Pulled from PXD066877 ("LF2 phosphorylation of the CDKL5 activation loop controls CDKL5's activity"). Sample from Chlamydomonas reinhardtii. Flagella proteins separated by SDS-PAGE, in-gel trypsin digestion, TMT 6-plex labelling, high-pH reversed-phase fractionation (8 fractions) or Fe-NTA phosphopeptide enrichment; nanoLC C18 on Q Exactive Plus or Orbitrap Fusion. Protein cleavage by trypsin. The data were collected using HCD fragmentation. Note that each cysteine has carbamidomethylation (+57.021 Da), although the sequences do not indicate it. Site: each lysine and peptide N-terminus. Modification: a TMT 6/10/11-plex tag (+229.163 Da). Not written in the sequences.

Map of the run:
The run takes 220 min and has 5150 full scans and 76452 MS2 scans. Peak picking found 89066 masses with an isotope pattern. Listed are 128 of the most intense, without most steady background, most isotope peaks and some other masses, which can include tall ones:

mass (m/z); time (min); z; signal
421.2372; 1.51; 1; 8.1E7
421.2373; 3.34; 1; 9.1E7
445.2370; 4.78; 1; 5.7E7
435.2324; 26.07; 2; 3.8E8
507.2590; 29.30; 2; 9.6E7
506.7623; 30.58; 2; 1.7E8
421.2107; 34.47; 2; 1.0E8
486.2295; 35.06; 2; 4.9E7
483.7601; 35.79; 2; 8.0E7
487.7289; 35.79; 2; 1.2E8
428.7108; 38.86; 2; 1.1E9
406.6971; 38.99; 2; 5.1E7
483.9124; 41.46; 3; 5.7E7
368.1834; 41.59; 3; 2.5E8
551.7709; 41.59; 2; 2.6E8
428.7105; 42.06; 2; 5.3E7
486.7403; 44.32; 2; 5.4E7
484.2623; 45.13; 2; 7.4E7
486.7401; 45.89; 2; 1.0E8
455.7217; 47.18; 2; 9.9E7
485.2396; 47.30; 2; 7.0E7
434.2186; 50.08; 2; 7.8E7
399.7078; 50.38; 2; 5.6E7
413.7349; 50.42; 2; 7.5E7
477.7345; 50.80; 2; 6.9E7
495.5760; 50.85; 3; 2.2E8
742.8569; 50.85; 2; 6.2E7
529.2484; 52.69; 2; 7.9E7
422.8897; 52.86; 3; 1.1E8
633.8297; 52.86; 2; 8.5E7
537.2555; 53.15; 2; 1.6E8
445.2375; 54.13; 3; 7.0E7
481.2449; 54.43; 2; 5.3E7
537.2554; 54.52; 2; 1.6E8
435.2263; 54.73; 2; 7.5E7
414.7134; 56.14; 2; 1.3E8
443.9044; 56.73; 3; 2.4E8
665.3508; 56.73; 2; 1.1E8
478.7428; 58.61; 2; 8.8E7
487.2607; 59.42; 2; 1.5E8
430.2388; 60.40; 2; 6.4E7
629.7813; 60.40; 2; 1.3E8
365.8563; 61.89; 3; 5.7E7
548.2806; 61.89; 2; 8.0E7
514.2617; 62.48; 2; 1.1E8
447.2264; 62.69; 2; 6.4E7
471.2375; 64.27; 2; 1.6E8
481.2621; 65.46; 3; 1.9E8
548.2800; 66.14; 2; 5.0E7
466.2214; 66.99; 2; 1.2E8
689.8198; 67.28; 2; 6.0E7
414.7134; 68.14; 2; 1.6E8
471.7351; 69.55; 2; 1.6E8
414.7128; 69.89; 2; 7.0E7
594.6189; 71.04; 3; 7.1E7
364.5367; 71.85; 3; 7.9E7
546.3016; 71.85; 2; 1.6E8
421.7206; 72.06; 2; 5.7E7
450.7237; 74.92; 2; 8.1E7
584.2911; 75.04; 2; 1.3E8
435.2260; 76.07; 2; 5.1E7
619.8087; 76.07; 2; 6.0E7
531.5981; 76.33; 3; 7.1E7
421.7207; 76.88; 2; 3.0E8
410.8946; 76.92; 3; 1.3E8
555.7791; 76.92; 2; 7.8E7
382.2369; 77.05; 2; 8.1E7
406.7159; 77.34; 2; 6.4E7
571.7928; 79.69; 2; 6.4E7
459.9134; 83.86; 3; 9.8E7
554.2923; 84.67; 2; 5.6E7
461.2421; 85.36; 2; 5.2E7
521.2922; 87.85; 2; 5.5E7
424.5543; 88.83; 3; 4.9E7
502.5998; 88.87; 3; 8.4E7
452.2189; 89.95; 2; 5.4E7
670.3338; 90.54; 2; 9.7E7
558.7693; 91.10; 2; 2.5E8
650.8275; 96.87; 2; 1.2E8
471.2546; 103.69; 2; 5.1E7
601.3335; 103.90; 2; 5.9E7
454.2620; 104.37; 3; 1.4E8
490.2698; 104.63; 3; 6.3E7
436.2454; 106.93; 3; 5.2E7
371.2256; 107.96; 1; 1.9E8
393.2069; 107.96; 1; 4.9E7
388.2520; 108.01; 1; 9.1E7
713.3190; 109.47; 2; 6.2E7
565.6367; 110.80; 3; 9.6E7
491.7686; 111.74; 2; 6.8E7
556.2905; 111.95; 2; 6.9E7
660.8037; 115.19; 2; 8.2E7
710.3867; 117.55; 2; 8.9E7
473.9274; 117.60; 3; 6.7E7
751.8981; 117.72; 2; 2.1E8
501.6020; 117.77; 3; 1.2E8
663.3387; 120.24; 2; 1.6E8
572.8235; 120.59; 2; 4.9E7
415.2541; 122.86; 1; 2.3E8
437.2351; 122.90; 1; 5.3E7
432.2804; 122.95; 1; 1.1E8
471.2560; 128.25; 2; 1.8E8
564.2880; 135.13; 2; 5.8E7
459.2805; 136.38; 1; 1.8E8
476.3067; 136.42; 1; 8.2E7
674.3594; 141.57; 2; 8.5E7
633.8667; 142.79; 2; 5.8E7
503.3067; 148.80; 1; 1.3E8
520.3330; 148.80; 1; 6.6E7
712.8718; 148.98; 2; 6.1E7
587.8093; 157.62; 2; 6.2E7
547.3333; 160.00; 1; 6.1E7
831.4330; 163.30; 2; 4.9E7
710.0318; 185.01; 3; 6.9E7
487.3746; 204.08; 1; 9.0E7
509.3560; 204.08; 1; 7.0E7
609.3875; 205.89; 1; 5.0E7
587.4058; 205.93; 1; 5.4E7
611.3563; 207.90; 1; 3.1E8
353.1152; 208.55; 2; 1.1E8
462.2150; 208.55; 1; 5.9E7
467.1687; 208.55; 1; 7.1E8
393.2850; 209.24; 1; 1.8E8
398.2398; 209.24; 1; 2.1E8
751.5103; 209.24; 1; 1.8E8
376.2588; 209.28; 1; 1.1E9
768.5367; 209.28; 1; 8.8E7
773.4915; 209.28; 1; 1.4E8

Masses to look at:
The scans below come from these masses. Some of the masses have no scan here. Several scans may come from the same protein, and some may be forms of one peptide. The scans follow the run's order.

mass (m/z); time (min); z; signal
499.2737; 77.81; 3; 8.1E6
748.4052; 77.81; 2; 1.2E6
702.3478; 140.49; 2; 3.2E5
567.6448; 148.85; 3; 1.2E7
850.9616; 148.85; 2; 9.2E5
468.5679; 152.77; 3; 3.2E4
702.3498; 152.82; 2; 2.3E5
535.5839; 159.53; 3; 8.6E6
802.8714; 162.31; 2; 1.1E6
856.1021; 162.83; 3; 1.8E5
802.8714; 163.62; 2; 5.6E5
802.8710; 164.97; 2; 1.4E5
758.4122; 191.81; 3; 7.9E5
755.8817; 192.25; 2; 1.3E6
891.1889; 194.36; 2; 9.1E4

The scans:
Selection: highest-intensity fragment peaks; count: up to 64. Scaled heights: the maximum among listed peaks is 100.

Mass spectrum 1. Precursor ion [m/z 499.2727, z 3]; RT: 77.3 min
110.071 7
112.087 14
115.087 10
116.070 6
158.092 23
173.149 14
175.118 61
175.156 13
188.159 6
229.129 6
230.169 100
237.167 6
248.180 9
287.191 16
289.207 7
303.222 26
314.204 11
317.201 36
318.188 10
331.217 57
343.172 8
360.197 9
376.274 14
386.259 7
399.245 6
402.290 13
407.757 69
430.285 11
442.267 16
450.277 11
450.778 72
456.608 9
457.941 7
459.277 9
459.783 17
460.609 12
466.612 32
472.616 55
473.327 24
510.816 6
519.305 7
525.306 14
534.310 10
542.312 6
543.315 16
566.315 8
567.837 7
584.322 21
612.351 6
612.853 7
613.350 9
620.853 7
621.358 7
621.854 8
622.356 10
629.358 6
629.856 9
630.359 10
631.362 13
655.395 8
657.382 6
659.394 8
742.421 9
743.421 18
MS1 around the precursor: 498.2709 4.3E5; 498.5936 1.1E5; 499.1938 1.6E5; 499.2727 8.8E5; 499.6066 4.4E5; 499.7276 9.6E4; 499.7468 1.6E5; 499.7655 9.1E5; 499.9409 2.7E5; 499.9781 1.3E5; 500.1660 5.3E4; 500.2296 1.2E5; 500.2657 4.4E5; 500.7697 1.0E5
Annotated peaks: y1+ = 175.118, y4+ = 360.197, y6++ = 407.757, b1+ = 331.217, y1-NH3+ = 158.092, y2-NH3+ = 229.129, y4-NH3+ = 343.172, y6-NH3++ = 399.245, y7-H3PO4++ = 442.267, y9-H3PO4++ = 534.310, b4-H3PO4+ = 584.322, b9-H3PO4++ = 612.351, a1+ = 303.222, parent-H3PO4+++ = 466.612, imm. R-NH3 = 112.087, whole tag = 230.169, b9-H3PO4++ M+1 = 612.853, b9-H3PO4++ M+2 = 613.350
Best match: TPSS[+79.9663]PKGGAR
Est. probability: 0.95

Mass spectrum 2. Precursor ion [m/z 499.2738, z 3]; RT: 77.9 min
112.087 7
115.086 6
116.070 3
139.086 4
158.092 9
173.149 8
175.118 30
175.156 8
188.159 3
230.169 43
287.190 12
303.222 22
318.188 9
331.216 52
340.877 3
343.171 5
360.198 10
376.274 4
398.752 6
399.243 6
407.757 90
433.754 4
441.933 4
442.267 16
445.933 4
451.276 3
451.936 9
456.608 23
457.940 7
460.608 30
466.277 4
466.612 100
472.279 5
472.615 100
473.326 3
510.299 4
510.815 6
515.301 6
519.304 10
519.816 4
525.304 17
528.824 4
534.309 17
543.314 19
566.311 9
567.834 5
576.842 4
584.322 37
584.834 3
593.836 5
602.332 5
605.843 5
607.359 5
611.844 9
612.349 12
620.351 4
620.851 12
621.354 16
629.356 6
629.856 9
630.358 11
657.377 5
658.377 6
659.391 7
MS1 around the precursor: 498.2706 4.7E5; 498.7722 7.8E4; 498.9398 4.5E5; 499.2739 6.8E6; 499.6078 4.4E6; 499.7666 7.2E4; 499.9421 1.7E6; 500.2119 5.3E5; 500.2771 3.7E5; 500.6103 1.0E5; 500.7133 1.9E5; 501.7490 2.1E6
The same precursor as scan 1. Shared peaks include that scan's b1+, y1+, y4+ and y6++.
Annotated peaks: y1+ = 175.118, y4+ = 360.198, y6++ = 407.757, b1+ = 331.216, b3+ = 515.301, y1-NH3+ = 158.092, y4-NH3+ = 343.171, y6-NH3++ = 399.243, y7-H3PO4++ = 442.267, y9-H3PO4++ = 534.309, b4-H3PO4+ = 584.322, b6-H3PO4++ = 519.816, b8-H3PO4++ = 576.842, a1+ = 303.222, parent-H3PO4+++ = 466.612, imm. R-NH3 = 112.087, whole tag = 230.169
Best match: TPSS[+79.9663]PKGGAR
Est. probability: 0.99

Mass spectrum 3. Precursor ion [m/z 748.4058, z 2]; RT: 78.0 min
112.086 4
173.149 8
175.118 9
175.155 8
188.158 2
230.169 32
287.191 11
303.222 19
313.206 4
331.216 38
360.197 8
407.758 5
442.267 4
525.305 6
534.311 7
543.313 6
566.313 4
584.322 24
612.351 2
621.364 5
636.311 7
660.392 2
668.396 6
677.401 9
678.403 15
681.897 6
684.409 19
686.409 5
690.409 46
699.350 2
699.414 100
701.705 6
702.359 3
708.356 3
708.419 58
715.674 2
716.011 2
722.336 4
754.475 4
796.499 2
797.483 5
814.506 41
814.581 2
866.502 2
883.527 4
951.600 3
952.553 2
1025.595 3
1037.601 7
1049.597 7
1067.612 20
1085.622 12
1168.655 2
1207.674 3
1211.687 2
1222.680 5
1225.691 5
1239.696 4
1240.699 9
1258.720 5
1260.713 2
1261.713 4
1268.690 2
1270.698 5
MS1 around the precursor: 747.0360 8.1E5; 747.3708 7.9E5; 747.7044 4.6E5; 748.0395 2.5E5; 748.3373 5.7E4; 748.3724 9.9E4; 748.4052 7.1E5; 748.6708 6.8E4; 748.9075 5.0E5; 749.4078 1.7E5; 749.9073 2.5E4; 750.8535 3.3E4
The same neutral mass as scan 1, in a different charge state. The peaks in common include that scan's b1+, y1+, y4+ and y6++.
Annotated peaks: y1+ = 175.118, y4+ = 360.197, y6+ = 814.506, y6++ = 407.758, b1+ = 331.216, y6-NH3+ = 797.483, y7-H3PO4+ = 883.527, y7-H3PO4++ = 442.267, y9-H3PO4+ = 1067.612, y9-H3PO4++ = 534.311, b4-H3PO4+ = 584.322, a1+ = 303.222, parent-H3PO4++ = 699.414, imm. R-NH3 = 112.086, whole tag = 230.169
Best match: TPSS[+79.9663]PKGGAR
Est. probability: 0.99

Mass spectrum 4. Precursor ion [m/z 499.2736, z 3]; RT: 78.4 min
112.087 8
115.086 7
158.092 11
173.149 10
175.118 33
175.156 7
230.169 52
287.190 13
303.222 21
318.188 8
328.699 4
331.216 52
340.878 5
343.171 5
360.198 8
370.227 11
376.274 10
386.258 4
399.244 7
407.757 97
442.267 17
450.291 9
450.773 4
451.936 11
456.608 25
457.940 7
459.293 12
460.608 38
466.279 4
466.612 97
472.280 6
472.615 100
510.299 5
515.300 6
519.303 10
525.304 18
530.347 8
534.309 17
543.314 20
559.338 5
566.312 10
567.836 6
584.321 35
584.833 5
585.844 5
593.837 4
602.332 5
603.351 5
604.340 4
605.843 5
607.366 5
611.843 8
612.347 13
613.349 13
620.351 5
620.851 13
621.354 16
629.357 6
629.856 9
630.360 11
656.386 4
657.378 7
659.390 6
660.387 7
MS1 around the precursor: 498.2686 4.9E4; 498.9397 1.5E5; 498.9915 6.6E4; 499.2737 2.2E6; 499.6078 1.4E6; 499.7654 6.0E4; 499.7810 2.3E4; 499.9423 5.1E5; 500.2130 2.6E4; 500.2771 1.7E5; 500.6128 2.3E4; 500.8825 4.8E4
The same precursor as scan 2. The peaks in common include scan 2's b1+, b3+, y1+, y4+ and y6++.
Annotated peaks: y1+ = 175.118, y4+ = 360.198, y6++ = 407.757, b1+ = 331.216, b3+ = 515.300, y1-NH3+ = 158.092, y4-NH3+ = 343.171, y6-NH3++ = 399.244, y7-H3PO4++ = 442.267, y9-H3PO4++ = 534.309, b4-H3PO4+ = 584.321, a1+ = 303.222, parent-H3PO4+++ = 466.612, imm. R-NH3 = 112.087, whole tag = 230.169
Best match: TPSS[+79.9663]PKGGAR
Est. probability: 0.95

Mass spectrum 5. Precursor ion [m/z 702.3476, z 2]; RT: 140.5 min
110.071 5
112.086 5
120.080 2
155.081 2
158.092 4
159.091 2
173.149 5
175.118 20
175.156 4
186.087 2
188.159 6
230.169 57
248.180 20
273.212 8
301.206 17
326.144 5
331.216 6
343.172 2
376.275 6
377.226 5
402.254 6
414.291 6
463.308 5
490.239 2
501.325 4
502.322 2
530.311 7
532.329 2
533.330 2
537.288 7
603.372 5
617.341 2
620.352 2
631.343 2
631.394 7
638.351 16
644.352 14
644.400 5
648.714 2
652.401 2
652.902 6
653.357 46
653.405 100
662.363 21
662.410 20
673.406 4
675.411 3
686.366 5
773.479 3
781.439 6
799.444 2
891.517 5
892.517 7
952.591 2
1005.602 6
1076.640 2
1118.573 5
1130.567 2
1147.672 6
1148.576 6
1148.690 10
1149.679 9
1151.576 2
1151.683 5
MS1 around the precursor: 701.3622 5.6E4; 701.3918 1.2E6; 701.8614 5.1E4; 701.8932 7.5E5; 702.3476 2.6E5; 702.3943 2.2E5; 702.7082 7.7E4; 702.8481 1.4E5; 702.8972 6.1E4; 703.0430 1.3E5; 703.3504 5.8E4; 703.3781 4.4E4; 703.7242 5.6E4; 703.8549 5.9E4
Annotated peaks: y1+ = 175.118, y5+ = 620.352, b1+ = 331.216, b2+ = 402.254, b3+ = 530.311, b4+ = 617.341, y1-NH3+ = 158.092, y3-NH3+ = 343.172, y4-NH3+ = 490.239, b5-H3PO4+ = 686.366, b6-H3PO4+ = 799.444, a3+ = 502.322, parent-H3PO4++ = 653.357, imm. R-NH3 = 112.086, imm. F = 120.080, whole tag = 230.169
Best match: TAQSS[+79.9663]IFGQR
Est. probability: 0.85
Next best: TAQS[+79.9663]SIFGQR (prob. 0.05)
Positional isomers that this scan does not fully resolve.

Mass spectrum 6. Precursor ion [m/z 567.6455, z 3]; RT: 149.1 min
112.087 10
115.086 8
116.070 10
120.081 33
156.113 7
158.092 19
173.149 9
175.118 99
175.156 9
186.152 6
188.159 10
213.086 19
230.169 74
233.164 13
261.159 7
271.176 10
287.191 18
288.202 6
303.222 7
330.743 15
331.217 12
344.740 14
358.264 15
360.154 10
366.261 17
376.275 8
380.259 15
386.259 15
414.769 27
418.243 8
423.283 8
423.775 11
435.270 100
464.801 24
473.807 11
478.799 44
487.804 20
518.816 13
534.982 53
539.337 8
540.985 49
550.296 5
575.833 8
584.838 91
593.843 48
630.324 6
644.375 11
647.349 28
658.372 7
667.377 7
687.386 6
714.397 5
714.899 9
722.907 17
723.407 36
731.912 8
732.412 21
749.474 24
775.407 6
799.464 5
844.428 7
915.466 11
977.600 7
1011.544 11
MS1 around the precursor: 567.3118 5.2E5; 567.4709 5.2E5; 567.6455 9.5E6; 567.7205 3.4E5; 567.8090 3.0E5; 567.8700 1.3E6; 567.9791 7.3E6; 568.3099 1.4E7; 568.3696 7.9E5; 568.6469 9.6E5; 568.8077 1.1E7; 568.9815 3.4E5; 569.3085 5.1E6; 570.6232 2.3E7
Annotated peaks: y1+ = 175.118, y2+ = 288.202, y3+ = 435.270, y4+ = 550.296, y5+ = 647.349, y6+ = 775.407, b1+ = 331.217, b2++ = 344.740, b3++ = 380.259, y1-NH3+ = 158.092, y2-NH3+ = 271.176, y3-NH3+ = 418.243, y5-NH3+ = 630.324, y7-H3PO4+ = 844.428, y8-H3PO4+ = 915.466, b4-H3PO4++ = 414.769, b5-H3PO4++ = 478.799, b7-H3PO4++ = 584.838, b8-H3PO4++ = 658.372, a1+ = 303.222, parent-H3PO4+++ = 534.982, internal PD = 213.086, internal FL-CO = 233.164, internal FL = 261.159, internal PDF = 360.154, imm. R-NH3 = 112.087, imm. F = 120.081, whole tag = 230.169
Best match: TKAS[+79.9663]QPDFLR
Est. probability: 0.99

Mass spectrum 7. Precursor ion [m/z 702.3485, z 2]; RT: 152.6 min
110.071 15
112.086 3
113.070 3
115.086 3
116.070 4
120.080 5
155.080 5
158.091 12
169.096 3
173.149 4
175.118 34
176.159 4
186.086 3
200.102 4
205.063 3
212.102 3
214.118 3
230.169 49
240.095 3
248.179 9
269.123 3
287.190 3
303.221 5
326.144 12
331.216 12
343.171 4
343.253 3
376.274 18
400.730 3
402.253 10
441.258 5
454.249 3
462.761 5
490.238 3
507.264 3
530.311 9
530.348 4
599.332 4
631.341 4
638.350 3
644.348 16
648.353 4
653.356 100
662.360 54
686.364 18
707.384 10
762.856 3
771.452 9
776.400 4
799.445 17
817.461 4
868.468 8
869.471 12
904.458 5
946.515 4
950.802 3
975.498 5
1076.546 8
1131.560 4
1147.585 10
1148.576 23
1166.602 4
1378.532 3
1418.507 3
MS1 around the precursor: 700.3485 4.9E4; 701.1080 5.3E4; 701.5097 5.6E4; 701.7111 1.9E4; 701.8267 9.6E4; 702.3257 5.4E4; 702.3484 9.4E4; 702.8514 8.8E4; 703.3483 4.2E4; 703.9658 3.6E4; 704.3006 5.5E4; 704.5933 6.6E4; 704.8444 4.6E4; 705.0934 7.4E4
The same precursor as scan 5, but 12 min later. A modification may sit on another residue here, which would move the fragments between the two sites. Recurring here: that scan's b1+, b2+, b3+ and y1+.
Annotated peaks: y1+ = 175.118, y4+ = 507.264, y6+ = 707.384, b1+ = 331.216, b2+ = 402.253, b3+ = 530.311, y1-NH3+ = 158.091, y3-NH3+ = 343.171, y4-NH3+ = 490.238, y7-H3PO4+ = 776.400, y8-H3PO4+ = 904.458, y9-H3PO4+ = 975.498, b4-H3PO4+ = 599.332, b5-H3PO4+ = 686.364, b6-H3PO4+ = 799.445, b7-H3PO4+ = 946.515, a1+ = 303.221, parent-H3PO4++ = 653.356, internal GQ = 186.086, internal AQ = 200.102, imm. R-NH3 = 112.086, imm. F = 120.080, whole tag = 230.169
Best match: TAQS[+79.9663]SIFGQR
Est. probability: 0.95

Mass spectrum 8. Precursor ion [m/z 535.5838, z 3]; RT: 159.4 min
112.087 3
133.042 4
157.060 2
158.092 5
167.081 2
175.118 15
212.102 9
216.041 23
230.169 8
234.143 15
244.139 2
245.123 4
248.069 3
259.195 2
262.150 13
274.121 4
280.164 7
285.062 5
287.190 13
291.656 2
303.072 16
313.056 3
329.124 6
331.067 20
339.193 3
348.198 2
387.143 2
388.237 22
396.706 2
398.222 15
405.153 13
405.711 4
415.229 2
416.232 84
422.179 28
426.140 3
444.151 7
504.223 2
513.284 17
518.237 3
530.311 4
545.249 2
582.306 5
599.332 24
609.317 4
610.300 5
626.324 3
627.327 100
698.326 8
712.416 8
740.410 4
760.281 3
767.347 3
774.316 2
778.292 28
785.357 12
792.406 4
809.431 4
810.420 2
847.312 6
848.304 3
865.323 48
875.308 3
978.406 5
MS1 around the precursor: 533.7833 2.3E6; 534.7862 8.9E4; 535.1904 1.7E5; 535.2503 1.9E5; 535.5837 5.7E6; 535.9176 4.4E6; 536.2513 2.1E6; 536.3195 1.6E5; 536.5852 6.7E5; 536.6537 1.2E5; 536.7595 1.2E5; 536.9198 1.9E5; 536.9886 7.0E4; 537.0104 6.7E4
Annotated peaks: y1+ = 175.118, y2+ = 262.150, y3+ = 422.179, y5+ = 778.292, y6+ = 865.323, y7+ = 978.406, b1+ = 287.190, b2+ = 416.232, b3+ = 513.284, b4+ = 627.327, b5+ = 740.410, y1-NH3+ = 158.092, y2-H2O+ = 244.139, y2-NH3+ = 245.123, y3-NH3+ = 405.153, y4-NH3+ = 518.237, y5-H2O+ = 760.281, y6-H2O+ = 847.312, y6-NH3+ = 848.304, b2-H2O+ = 398.222, b4-H2O+ = 609.317, b4-NH3+ = 610.300, b6-H2O+ = 809.431, b6-NH3+ = 810.420, a1+ = 259.195, a2+ = 388.237, a4+ = 599.332, a5+ = 712.416, internal PN = 212.102, internal CS = 248.069, internal IC = 274.121, internal SY[+79.9663]-CO = 303.072, internal SY[+79.9663]-H2O = 313.056, internal SY[+79.9663] = 331.067, internal ISY[+79.9663]-H2O = 426.140, internal ISY[+79.9663] = 444.151, imm. R-NH3 = 112.087, imm. C(cam) = 133.042, imm. Y(ph) = 216.041, whole tag = 230.169
Best match: GEPNISY[+79.9663]ICSR
Est. probability: 0.95

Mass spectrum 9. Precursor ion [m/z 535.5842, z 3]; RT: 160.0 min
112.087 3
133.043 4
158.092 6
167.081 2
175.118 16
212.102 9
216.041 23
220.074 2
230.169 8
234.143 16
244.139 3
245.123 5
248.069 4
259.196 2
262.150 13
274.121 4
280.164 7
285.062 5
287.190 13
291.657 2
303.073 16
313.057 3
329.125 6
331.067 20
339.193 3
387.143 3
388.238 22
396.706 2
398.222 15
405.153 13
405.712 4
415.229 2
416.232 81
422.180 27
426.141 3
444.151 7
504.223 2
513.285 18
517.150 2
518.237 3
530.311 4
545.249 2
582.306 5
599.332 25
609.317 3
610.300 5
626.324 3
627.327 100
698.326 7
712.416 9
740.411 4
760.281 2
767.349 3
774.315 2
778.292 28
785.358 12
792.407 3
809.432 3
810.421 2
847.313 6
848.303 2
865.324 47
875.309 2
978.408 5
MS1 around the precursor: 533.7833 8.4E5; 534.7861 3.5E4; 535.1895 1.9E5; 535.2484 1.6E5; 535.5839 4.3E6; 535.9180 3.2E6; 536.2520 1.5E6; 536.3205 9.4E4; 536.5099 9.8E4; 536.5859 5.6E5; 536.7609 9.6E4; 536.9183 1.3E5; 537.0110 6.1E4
The same precursor as scan 8. Shared peaks include that scan's b4+, b5+, y1+, y2+, y3+, y5+, y6+ and y7+.
Annotated peaks: y1+ = 175.118, y2+ = 262.150, y3+ = 422.180, y5+ = 778.292, y6+ = 865.324, y7+ = 978.408, b1+ = 287.190, b2+ = 416.232, b3+ = 513.285, b4+ = 627.327, b5+ = 740.411, y1-NH3+ = 158.092, y2-H2O+ = 244.139, y2-NH3+ = 245.123, y3-NH3+ = 405.153, y4-NH3+ = 518.237, y5-H2O+ = 760.281, y6-H2O+ = 847.313, y6-NH3+ = 848.303, b2-H2O+ = 398.222, b4-H2O+ = 609.317, b4-NH3+ = 610.300, b6-H2O+ = 809.432, b6-NH3+ = 810.421, a1+ = 259.196, a2+ = 388.238, a4+ = 599.332, a5+ = 712.416, internal PN = 212.102, internal CS-CO = 220.074, internal CS = 248.069, internal IC = 274.121, internal SY[+79.9663]-CO = 303.073, internal SY[+79.9663]-H2O = 313.057, internal SY[+79.9663] = 331.067, internal ISY[+79.9663]-H2O = 426.141, internal ISY[+79.9663] = 444.151, internal Y[+79.9663]IC = 517.150, imm. R-NH3 = 112.087, imm. C(cam) = 133.043, imm. Y(ph) = 216.041, whole tag = 230.169
Best match: GEPNISY[+79.9663]ICSR
Est. probability: 0.95

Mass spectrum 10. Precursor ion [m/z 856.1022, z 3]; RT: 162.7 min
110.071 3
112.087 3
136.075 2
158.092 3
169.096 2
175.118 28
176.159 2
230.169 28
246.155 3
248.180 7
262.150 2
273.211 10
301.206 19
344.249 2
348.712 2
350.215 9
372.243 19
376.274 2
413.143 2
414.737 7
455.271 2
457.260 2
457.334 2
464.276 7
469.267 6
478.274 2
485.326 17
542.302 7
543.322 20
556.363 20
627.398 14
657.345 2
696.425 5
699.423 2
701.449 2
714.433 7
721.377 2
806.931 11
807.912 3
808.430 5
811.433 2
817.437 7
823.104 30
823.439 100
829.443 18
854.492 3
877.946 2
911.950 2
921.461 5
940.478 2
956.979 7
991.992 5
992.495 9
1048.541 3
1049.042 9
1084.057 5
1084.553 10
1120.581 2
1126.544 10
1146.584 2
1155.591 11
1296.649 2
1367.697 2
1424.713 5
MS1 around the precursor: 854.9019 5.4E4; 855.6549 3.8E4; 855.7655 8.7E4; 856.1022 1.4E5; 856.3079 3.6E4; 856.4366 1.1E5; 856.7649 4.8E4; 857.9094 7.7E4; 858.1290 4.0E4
Annotated peaks: y1+ = 175.118, y2+ = 246.155, y5+ = 543.322, y6+ = 699.423, y6++ = 350.215, y7++ = 414.737, y12++ = 657.345, y14++ = 721.377, b1+ = 301.206, b2+ = 372.243, b3+ = 485.326, b4+ = 556.363, b5+ = 627.398, b6+ = 714.433, y1-NH3+ = 158.092, y7-NH3+ = 811.433, y8-NH3+ = 940.478, y10-NH3+ = 1126.544, y12-NH3+ = 1296.649, y13-NH3+ = 1367.697, y14-NH3+ = 1424.713, y21-H3PO4++ = 991.992, y22-H3PO4++ = 1048.541, y23-H3PO4++ = 1084.057, b6-H2O+ = 696.425, b8-H3PO4+ = 854.492, a1+ = 273.211, a2+ = 344.249, a3+ = 457.334, parent-H3PO4+++ = 823.104, imm. R-NH3 = 112.087, whole tag = 230.169, parent-H3PO4+++ M+1 = 823.439, y21-H3PO4++ M+1 = 992.495, y22-H3PO4++ M+1 = 1049.042, y23-H3PO4++ M+1 = 1084.553
Best match: AALAASAS[+79.9663]TAGAGLGEEERPVTAR at M+1
Est. probability: 0.80
Next best: AALAASAST[+79.9663]AGAGLGEEERPVTAR at M+1 (prob. 0.15)
Positional isomers that this scan does not fully resolve.

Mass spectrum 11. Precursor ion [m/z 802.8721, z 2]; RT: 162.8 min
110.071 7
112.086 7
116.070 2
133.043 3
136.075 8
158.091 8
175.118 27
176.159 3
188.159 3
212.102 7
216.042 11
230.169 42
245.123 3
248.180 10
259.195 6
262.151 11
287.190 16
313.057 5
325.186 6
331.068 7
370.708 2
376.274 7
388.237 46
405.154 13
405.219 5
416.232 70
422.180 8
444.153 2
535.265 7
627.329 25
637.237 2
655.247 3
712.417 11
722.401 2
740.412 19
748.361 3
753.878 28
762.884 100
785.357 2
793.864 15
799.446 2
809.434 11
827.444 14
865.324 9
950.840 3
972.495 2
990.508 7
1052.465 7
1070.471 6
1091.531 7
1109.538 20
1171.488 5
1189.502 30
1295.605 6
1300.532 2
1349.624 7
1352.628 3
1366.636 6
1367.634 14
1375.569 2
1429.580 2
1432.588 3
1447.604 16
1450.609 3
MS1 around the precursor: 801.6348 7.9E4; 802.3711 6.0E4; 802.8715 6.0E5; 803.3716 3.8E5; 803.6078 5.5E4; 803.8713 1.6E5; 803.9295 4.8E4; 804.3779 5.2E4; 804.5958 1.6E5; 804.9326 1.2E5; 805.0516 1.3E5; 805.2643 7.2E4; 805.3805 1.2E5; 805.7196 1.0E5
The same neutral mass as scan 8, at another charge, but 3 min later. Recurring here: scan 8's b1+, b2+, b4+, b5+, y1+, y2+, y3+ and y6+.
Annotated peaks: y1+ = 175.118, y2+ = 262.151, y3+ = 422.180, y4+ = 535.265, y6+ = 865.324, y9+ = 1189.502, b1+ = 287.190, b2+ = 416.232, b4+ = 627.329, b5+ = 740.412, b6+ = 827.444, b7+ = 1070.471, y1-NH3+ = 158.091, y2-NH3+ = 245.123, y3-NH3+ = 405.154, y9-H2O+ = 1171.488, y10-H2O+ = 1300.532, b5-H2O+ = 722.401, b6-H2O+ = 809.434, b7-H2O+ = 1052.465, a1+ = 259.195, a2+ = 388.237, a5+ = 712.417, a6+ = 799.446, parent-H3PO4++ = 753.878, parent-H2O++ = 793.864, internal PN = 212.102, internal SY[+79.9663]-H2O = 313.057, internal PNI = 325.186, internal SY[+79.9663] = 331.068, internal ISY[+79.9663] = 444.153, internal PNISY[+79.9663] = 655.247, imm. R-NH3 = 112.086, imm. C(cam) = 133.043, imm. Y = 136.075, imm. Y(ph) = 216.042, whole tag = 230.169
Best match: GEPNISY[+79.9663]ICSR
Est. probability: 0.50
Next best: GEPNIS[+79.9663]YICSR (prob. 0.50)
Positional isomers that this scan does not fully resolve.

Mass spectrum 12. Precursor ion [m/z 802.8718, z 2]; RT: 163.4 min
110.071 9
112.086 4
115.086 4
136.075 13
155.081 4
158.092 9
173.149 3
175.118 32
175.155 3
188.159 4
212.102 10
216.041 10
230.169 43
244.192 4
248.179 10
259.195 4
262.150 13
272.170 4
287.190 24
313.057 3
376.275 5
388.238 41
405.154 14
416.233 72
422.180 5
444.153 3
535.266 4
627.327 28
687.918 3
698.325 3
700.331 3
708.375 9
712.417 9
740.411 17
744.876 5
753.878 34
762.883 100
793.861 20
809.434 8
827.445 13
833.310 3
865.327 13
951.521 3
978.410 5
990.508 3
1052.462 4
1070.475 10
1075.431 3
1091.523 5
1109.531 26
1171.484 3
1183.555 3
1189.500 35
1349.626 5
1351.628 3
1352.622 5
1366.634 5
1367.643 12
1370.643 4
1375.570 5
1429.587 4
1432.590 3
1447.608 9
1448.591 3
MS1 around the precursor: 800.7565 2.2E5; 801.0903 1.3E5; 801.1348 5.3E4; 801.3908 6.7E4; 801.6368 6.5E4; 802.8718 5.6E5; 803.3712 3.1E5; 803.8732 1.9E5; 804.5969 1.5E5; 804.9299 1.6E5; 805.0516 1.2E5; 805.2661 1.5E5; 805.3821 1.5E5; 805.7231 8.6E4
Same neutral mass as scan 8, in a different charge state, but 4 min later. Shared peaks include scan 8's b2+, b4+, b5+, y1+, y2+, y3+, y6+ and y7+.
Annotated peaks: y1+ = 175.118, y2+ = 262.150, y3+ = 422.180, y4+ = 535.266, y6+ = 865.327, y7+ = 978.410, y9+ = 1189.500, b1+ = 287.190, b2+ = 416.233, b4+ = 627.327, b5+ = 740.411, b6+ = 827.445, b7+ = 1070.475, b8+ = 1183.555, y1-NH3+ = 158.092, y3-NH3+ = 405.154, y8-NH3+ = 1075.431, y9-H2O+ = 1171.484, b6-H2O+ = 809.434, b7-H2O+ = 1052.462, a1+ = 259.195, a2+ = 388.238, a5+ = 712.417, parent-H3PO4++ = 753.878, parent-H2O++ = 793.861, internal PN = 212.102, internal ISY[+79.9663] = 444.153, imm. R-NH3 = 112.086, imm. Y = 136.075, imm. Y(ph) = 216.041, whole tag = 230.169
Best match: GEPNISY[+79.9663]ICSR
Est. probability: 0.95

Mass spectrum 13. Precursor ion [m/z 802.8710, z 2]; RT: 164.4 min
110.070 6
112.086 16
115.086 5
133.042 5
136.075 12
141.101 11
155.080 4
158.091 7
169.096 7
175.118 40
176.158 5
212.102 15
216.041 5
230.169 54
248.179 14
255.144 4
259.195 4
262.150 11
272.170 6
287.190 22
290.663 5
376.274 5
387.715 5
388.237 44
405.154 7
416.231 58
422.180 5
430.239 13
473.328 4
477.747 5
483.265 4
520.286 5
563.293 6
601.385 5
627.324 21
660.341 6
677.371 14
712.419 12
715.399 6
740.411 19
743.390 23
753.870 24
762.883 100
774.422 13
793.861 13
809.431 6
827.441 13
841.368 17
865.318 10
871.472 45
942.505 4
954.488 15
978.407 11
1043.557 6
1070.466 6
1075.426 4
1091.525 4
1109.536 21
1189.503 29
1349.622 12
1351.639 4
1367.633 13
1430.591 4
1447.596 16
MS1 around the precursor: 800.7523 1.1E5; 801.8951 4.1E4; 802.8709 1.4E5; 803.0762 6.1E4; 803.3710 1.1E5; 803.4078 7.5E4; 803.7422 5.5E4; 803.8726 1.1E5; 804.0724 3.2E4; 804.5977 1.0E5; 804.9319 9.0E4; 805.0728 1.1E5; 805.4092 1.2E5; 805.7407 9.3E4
The same precursor as scan 12. The peaks in common include scan 12's b6+, b7+, y1+, y2+, y3+, y6+, y7+ and y9+.
Annotated peaks: y1+ = 175.118, y2+ = 262.150, y3+ = 422.180, y6+ = 865.318, y7+ = 978.407, y9+ = 1189.503, b1+ = 287.190, b2+ = 416.231, b4+ = 627.324, b5+ = 740.411, b6+ = 827.441, b7+ = 1070.466, y1-NH3+ = 158.091, y3-NH3+ = 405.154, y8-NH3+ = 1075.426, b6-H2O+ = 809.431, a1+ = 259.195, a2+ = 388.237, a5+ = 712.419, parent-H2O++ = 793.861, internal PN = 212.102, imm. R-NH3 = 112.086, imm. C(cam) = 133.042, imm. Y = 136.075, imm. Y(ph) = 216.041, whole tag = 230.169
Best match: GEPNISY[+79.9663]ICSR
Est. probability: 0.98

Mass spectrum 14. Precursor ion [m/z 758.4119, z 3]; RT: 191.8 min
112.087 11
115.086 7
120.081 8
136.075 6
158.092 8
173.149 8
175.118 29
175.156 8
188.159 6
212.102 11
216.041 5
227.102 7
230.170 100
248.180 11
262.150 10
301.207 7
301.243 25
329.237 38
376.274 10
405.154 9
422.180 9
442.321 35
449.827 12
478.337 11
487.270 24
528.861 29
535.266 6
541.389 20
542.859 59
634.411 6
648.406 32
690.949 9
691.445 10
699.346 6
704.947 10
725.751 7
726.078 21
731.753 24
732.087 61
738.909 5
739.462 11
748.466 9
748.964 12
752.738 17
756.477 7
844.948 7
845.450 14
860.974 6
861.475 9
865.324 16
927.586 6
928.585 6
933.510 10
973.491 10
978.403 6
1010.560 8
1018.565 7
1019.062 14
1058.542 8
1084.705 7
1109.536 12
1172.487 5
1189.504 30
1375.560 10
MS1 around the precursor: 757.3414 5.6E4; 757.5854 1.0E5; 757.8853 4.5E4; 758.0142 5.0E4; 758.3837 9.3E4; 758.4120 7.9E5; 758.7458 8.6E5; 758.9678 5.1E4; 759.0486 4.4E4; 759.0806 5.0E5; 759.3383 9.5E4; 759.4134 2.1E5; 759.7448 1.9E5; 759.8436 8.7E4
Against scan 9, this peptide measures about 668.48 Da heavier. Shared peaks include scan 9's y1+, y2+, y3+, y6+ and y7+. Moved by the same mass: scan 9's b2+ to 1084.705 (b6+ here).
Annotated peaks: y1+ = 175.118, y2+ = 262.150, y3+ = 422.180, y4+ = 535.266, y6+ = 865.324, y7+ = 978.403, y9+ = 1189.504, y11+ = 1375.560, b1+ = 329.237, b2+ = 442.321, b3+ = 541.389, b4++ = 449.827, b5++ = 478.337, b6+ = 1084.705, b6++ = 542.859, b8++ = 648.406, b9++ = 704.947, b10++ = 748.466, y1-NH3+ = 158.092, y3-NH3+ = 405.154, y9-NH3+ = 1172.487, b10-H2O++ = 739.462, b11-H2O++ = 860.974, a1+ = 301.243, parent-H3PO4+++ = 725.751, parent-NH3+++ = 752.738, internal PN = 212.102, internal EP = 227.102, imm. R-NH3 = 112.087, imm. Y = 136.075, imm. Y(ph) = 216.041, whole tag = 230.170, b10++ M+1 = 748.964, b11-H2O++ M+1 = 861.475
Best match: VLVKGEPNISY[+79.9663]ICSR
Est. probability: 0.98

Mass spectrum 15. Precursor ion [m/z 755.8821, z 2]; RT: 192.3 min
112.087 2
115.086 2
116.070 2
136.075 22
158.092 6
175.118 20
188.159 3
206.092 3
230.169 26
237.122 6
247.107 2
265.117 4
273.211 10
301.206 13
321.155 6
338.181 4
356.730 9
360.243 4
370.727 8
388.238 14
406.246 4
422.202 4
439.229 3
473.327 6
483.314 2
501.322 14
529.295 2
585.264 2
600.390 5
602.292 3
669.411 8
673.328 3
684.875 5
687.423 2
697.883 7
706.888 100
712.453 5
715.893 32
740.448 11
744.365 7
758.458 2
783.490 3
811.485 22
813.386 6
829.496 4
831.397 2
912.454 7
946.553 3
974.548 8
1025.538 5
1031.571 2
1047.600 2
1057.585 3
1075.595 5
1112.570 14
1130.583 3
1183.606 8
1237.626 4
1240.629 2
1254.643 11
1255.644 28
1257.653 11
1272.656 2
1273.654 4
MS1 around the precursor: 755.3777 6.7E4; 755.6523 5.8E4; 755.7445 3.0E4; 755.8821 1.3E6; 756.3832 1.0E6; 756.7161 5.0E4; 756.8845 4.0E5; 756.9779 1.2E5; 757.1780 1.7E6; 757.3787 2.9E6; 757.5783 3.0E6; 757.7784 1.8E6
Annotated peaks: y1+ = 175.118, y2+ = 338.181, y3+ = 439.229, y4+ = 602.292, y5+ = 673.328, y6+ = 744.365, b1+ = 301.206, b2+ = 388.238, b3+ = 501.322, b4+ = 600.390, y1-NH3+ = 158.092, y2-NH3+ = 321.155, y3-NH3+ = 422.202, y4-NH3+ = 585.264, y7-H3PO4+ = 813.386, y8-H3PO4+ = 912.454, y9-H3PO4+ = 1025.538, y10-H3PO4+ = 1112.570, b3-H2O+ = 483.314, b5-H3PO4+ = 669.411, b6-H3PO4+ = 740.448, b7-H3PO4+ = 811.485, b8-H3PO4+ = 974.548, b9-H3PO4+ = 1075.595, a1+ = 273.211, a2+ = 360.243, a3+ = 473.327, parent-H3PO4++ = 706.888, internal YT-CO = 237.122, internal YT-H2O = 247.107, internal YT = 265.117, imm. R-NH3 = 112.087, imm. Y = 136.075, whole tag = 230.169
Best match: ASLVS[+79.9663]AAYTYR
Est. probability: 0.99

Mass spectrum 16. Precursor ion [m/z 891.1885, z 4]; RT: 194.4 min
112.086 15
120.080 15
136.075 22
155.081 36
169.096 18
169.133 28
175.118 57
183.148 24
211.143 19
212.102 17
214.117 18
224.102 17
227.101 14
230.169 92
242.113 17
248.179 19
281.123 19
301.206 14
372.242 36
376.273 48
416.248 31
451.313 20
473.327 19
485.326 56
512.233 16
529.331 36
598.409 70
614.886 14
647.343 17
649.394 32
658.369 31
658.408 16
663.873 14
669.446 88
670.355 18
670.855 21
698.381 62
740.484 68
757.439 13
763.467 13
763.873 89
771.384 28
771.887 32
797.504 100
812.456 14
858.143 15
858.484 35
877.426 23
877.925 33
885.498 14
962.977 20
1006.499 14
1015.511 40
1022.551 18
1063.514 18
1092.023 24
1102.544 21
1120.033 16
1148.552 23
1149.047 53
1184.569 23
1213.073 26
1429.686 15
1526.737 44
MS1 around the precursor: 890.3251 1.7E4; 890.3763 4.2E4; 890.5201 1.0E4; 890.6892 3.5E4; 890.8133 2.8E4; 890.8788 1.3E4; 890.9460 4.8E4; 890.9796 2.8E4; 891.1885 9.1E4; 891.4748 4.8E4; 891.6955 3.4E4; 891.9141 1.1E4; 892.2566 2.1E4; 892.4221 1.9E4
Annotated peaks: y1+ = 175.118, b1+ = 301.206, b2+ = 372.242, b3+ = 485.326, b4+ = 598.409, b5+ = 669.446, b6+ = 740.484, b7+ = 797.504, y12-H3PO4++ = 670.355, y14-H3PO4++ = 771.384, y16-H3PO4++ = 877.426, y23-H3PO4++ = 1120.033, y24-H3PO4++ = 1148.552, internal GPG = 212.102, internal PGS-H2O = 224.102, internal PGS = 242.113, imm. R-NH3 = 112.086, imm. Y = 136.075, whole tag = 230.169, y12-H3PO4++ M+1 = 670.855, y14-H3PO4++ M+1 = 771.887, y16-H3PO4++ M+1 = 877.925, y24-H3PO4++ M+1 = 1149.047
Best match: AAILAAGPGSGAGGGGGSGLPDSDRASLVS[+79.9663]AAYTYR at M+2
Est. probability: 0.50
Next best: AAILAAGPGSGAGGGGGSGLPDSDRAS[+79.9663]LVSAAYTYR at M+2 (prob. 0.25); AAILAAGPGSGAGGGGGSGLPDSDRASLVSAAYT[+79.9663]YR at M+2 (prob. 0.10)
Positional isomers that this scan does not fully resolve.

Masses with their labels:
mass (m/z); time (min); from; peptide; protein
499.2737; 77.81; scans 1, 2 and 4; TPSS[+79.9663]PKGGAR; CFAP54
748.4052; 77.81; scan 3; TPSS[+79.9663]PKGGAR; CFAP54
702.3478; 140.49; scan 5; TAQSS[+79.9663]IFGQR (site uncertain); CFAP54
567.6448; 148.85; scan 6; TKAS[+79.9663]QPDFLR; CFAP54
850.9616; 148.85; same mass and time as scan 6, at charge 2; TKAS[+79.9663]QPDFLR; CFAP54
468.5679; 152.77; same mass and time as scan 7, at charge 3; TAQS[+79.9663]SIFGQR; CFAP54
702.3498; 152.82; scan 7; TAQS[+79.9663]SIFGQR; CFAP54
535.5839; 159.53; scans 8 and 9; GEPNISY[+79.9663]ICSR; Protein kinase domain-containing protein (A0A2K3D2I5)
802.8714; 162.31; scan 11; GEPNISY[+79.9663]ICSR (site uncertain); Protein kinase domain-containing protein (A0A2K3D2I5)
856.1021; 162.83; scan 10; AALAASAS[+79.9663]TAGAGLGEEERPVTAR at M+1 (site uncertain); CFAP54
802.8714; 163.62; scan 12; GEPNISY[+79.9663]ICSR; Protein kinase domain-containing protein (A0A2K3D2I5)
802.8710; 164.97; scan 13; GEPNISY[+79.9663]ICSR; Protein kinase domain-containing protein (A0A2K3D2I5)
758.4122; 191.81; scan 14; VLVKGEPNISY[+79.9663]ICSR; Protein kinase domain-containing protein (A0A2K3D2I5)
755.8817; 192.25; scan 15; ASLVS[+79.9663]AAYTYR; CFAP54
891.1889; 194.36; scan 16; AAILAAGPGSGAGGGGGSGLPDSDRASLVS[+79.9663]AAYTYR at M+2 (site uncertain); CFAP54

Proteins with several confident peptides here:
- Scans 1, 2, 3, 4, 5, 6, 7, 10, 15 and 16: 6 peptides of Cilia- and flagella-associated protein 54 (CFAP54, A8J666). These scans cover residues 807-816, 1553-1562, 1638-1661, 1796-1831 and 1838-1847 of its 3081 residues.
- Scans 8, 9, 11, 12, 13 and 14: 2 peptides of Protein kinase domain-containing protein (CHLRE_12g511850v5, A0A2K3D2I5). These scans cover residues 313-327 of its 492 residues.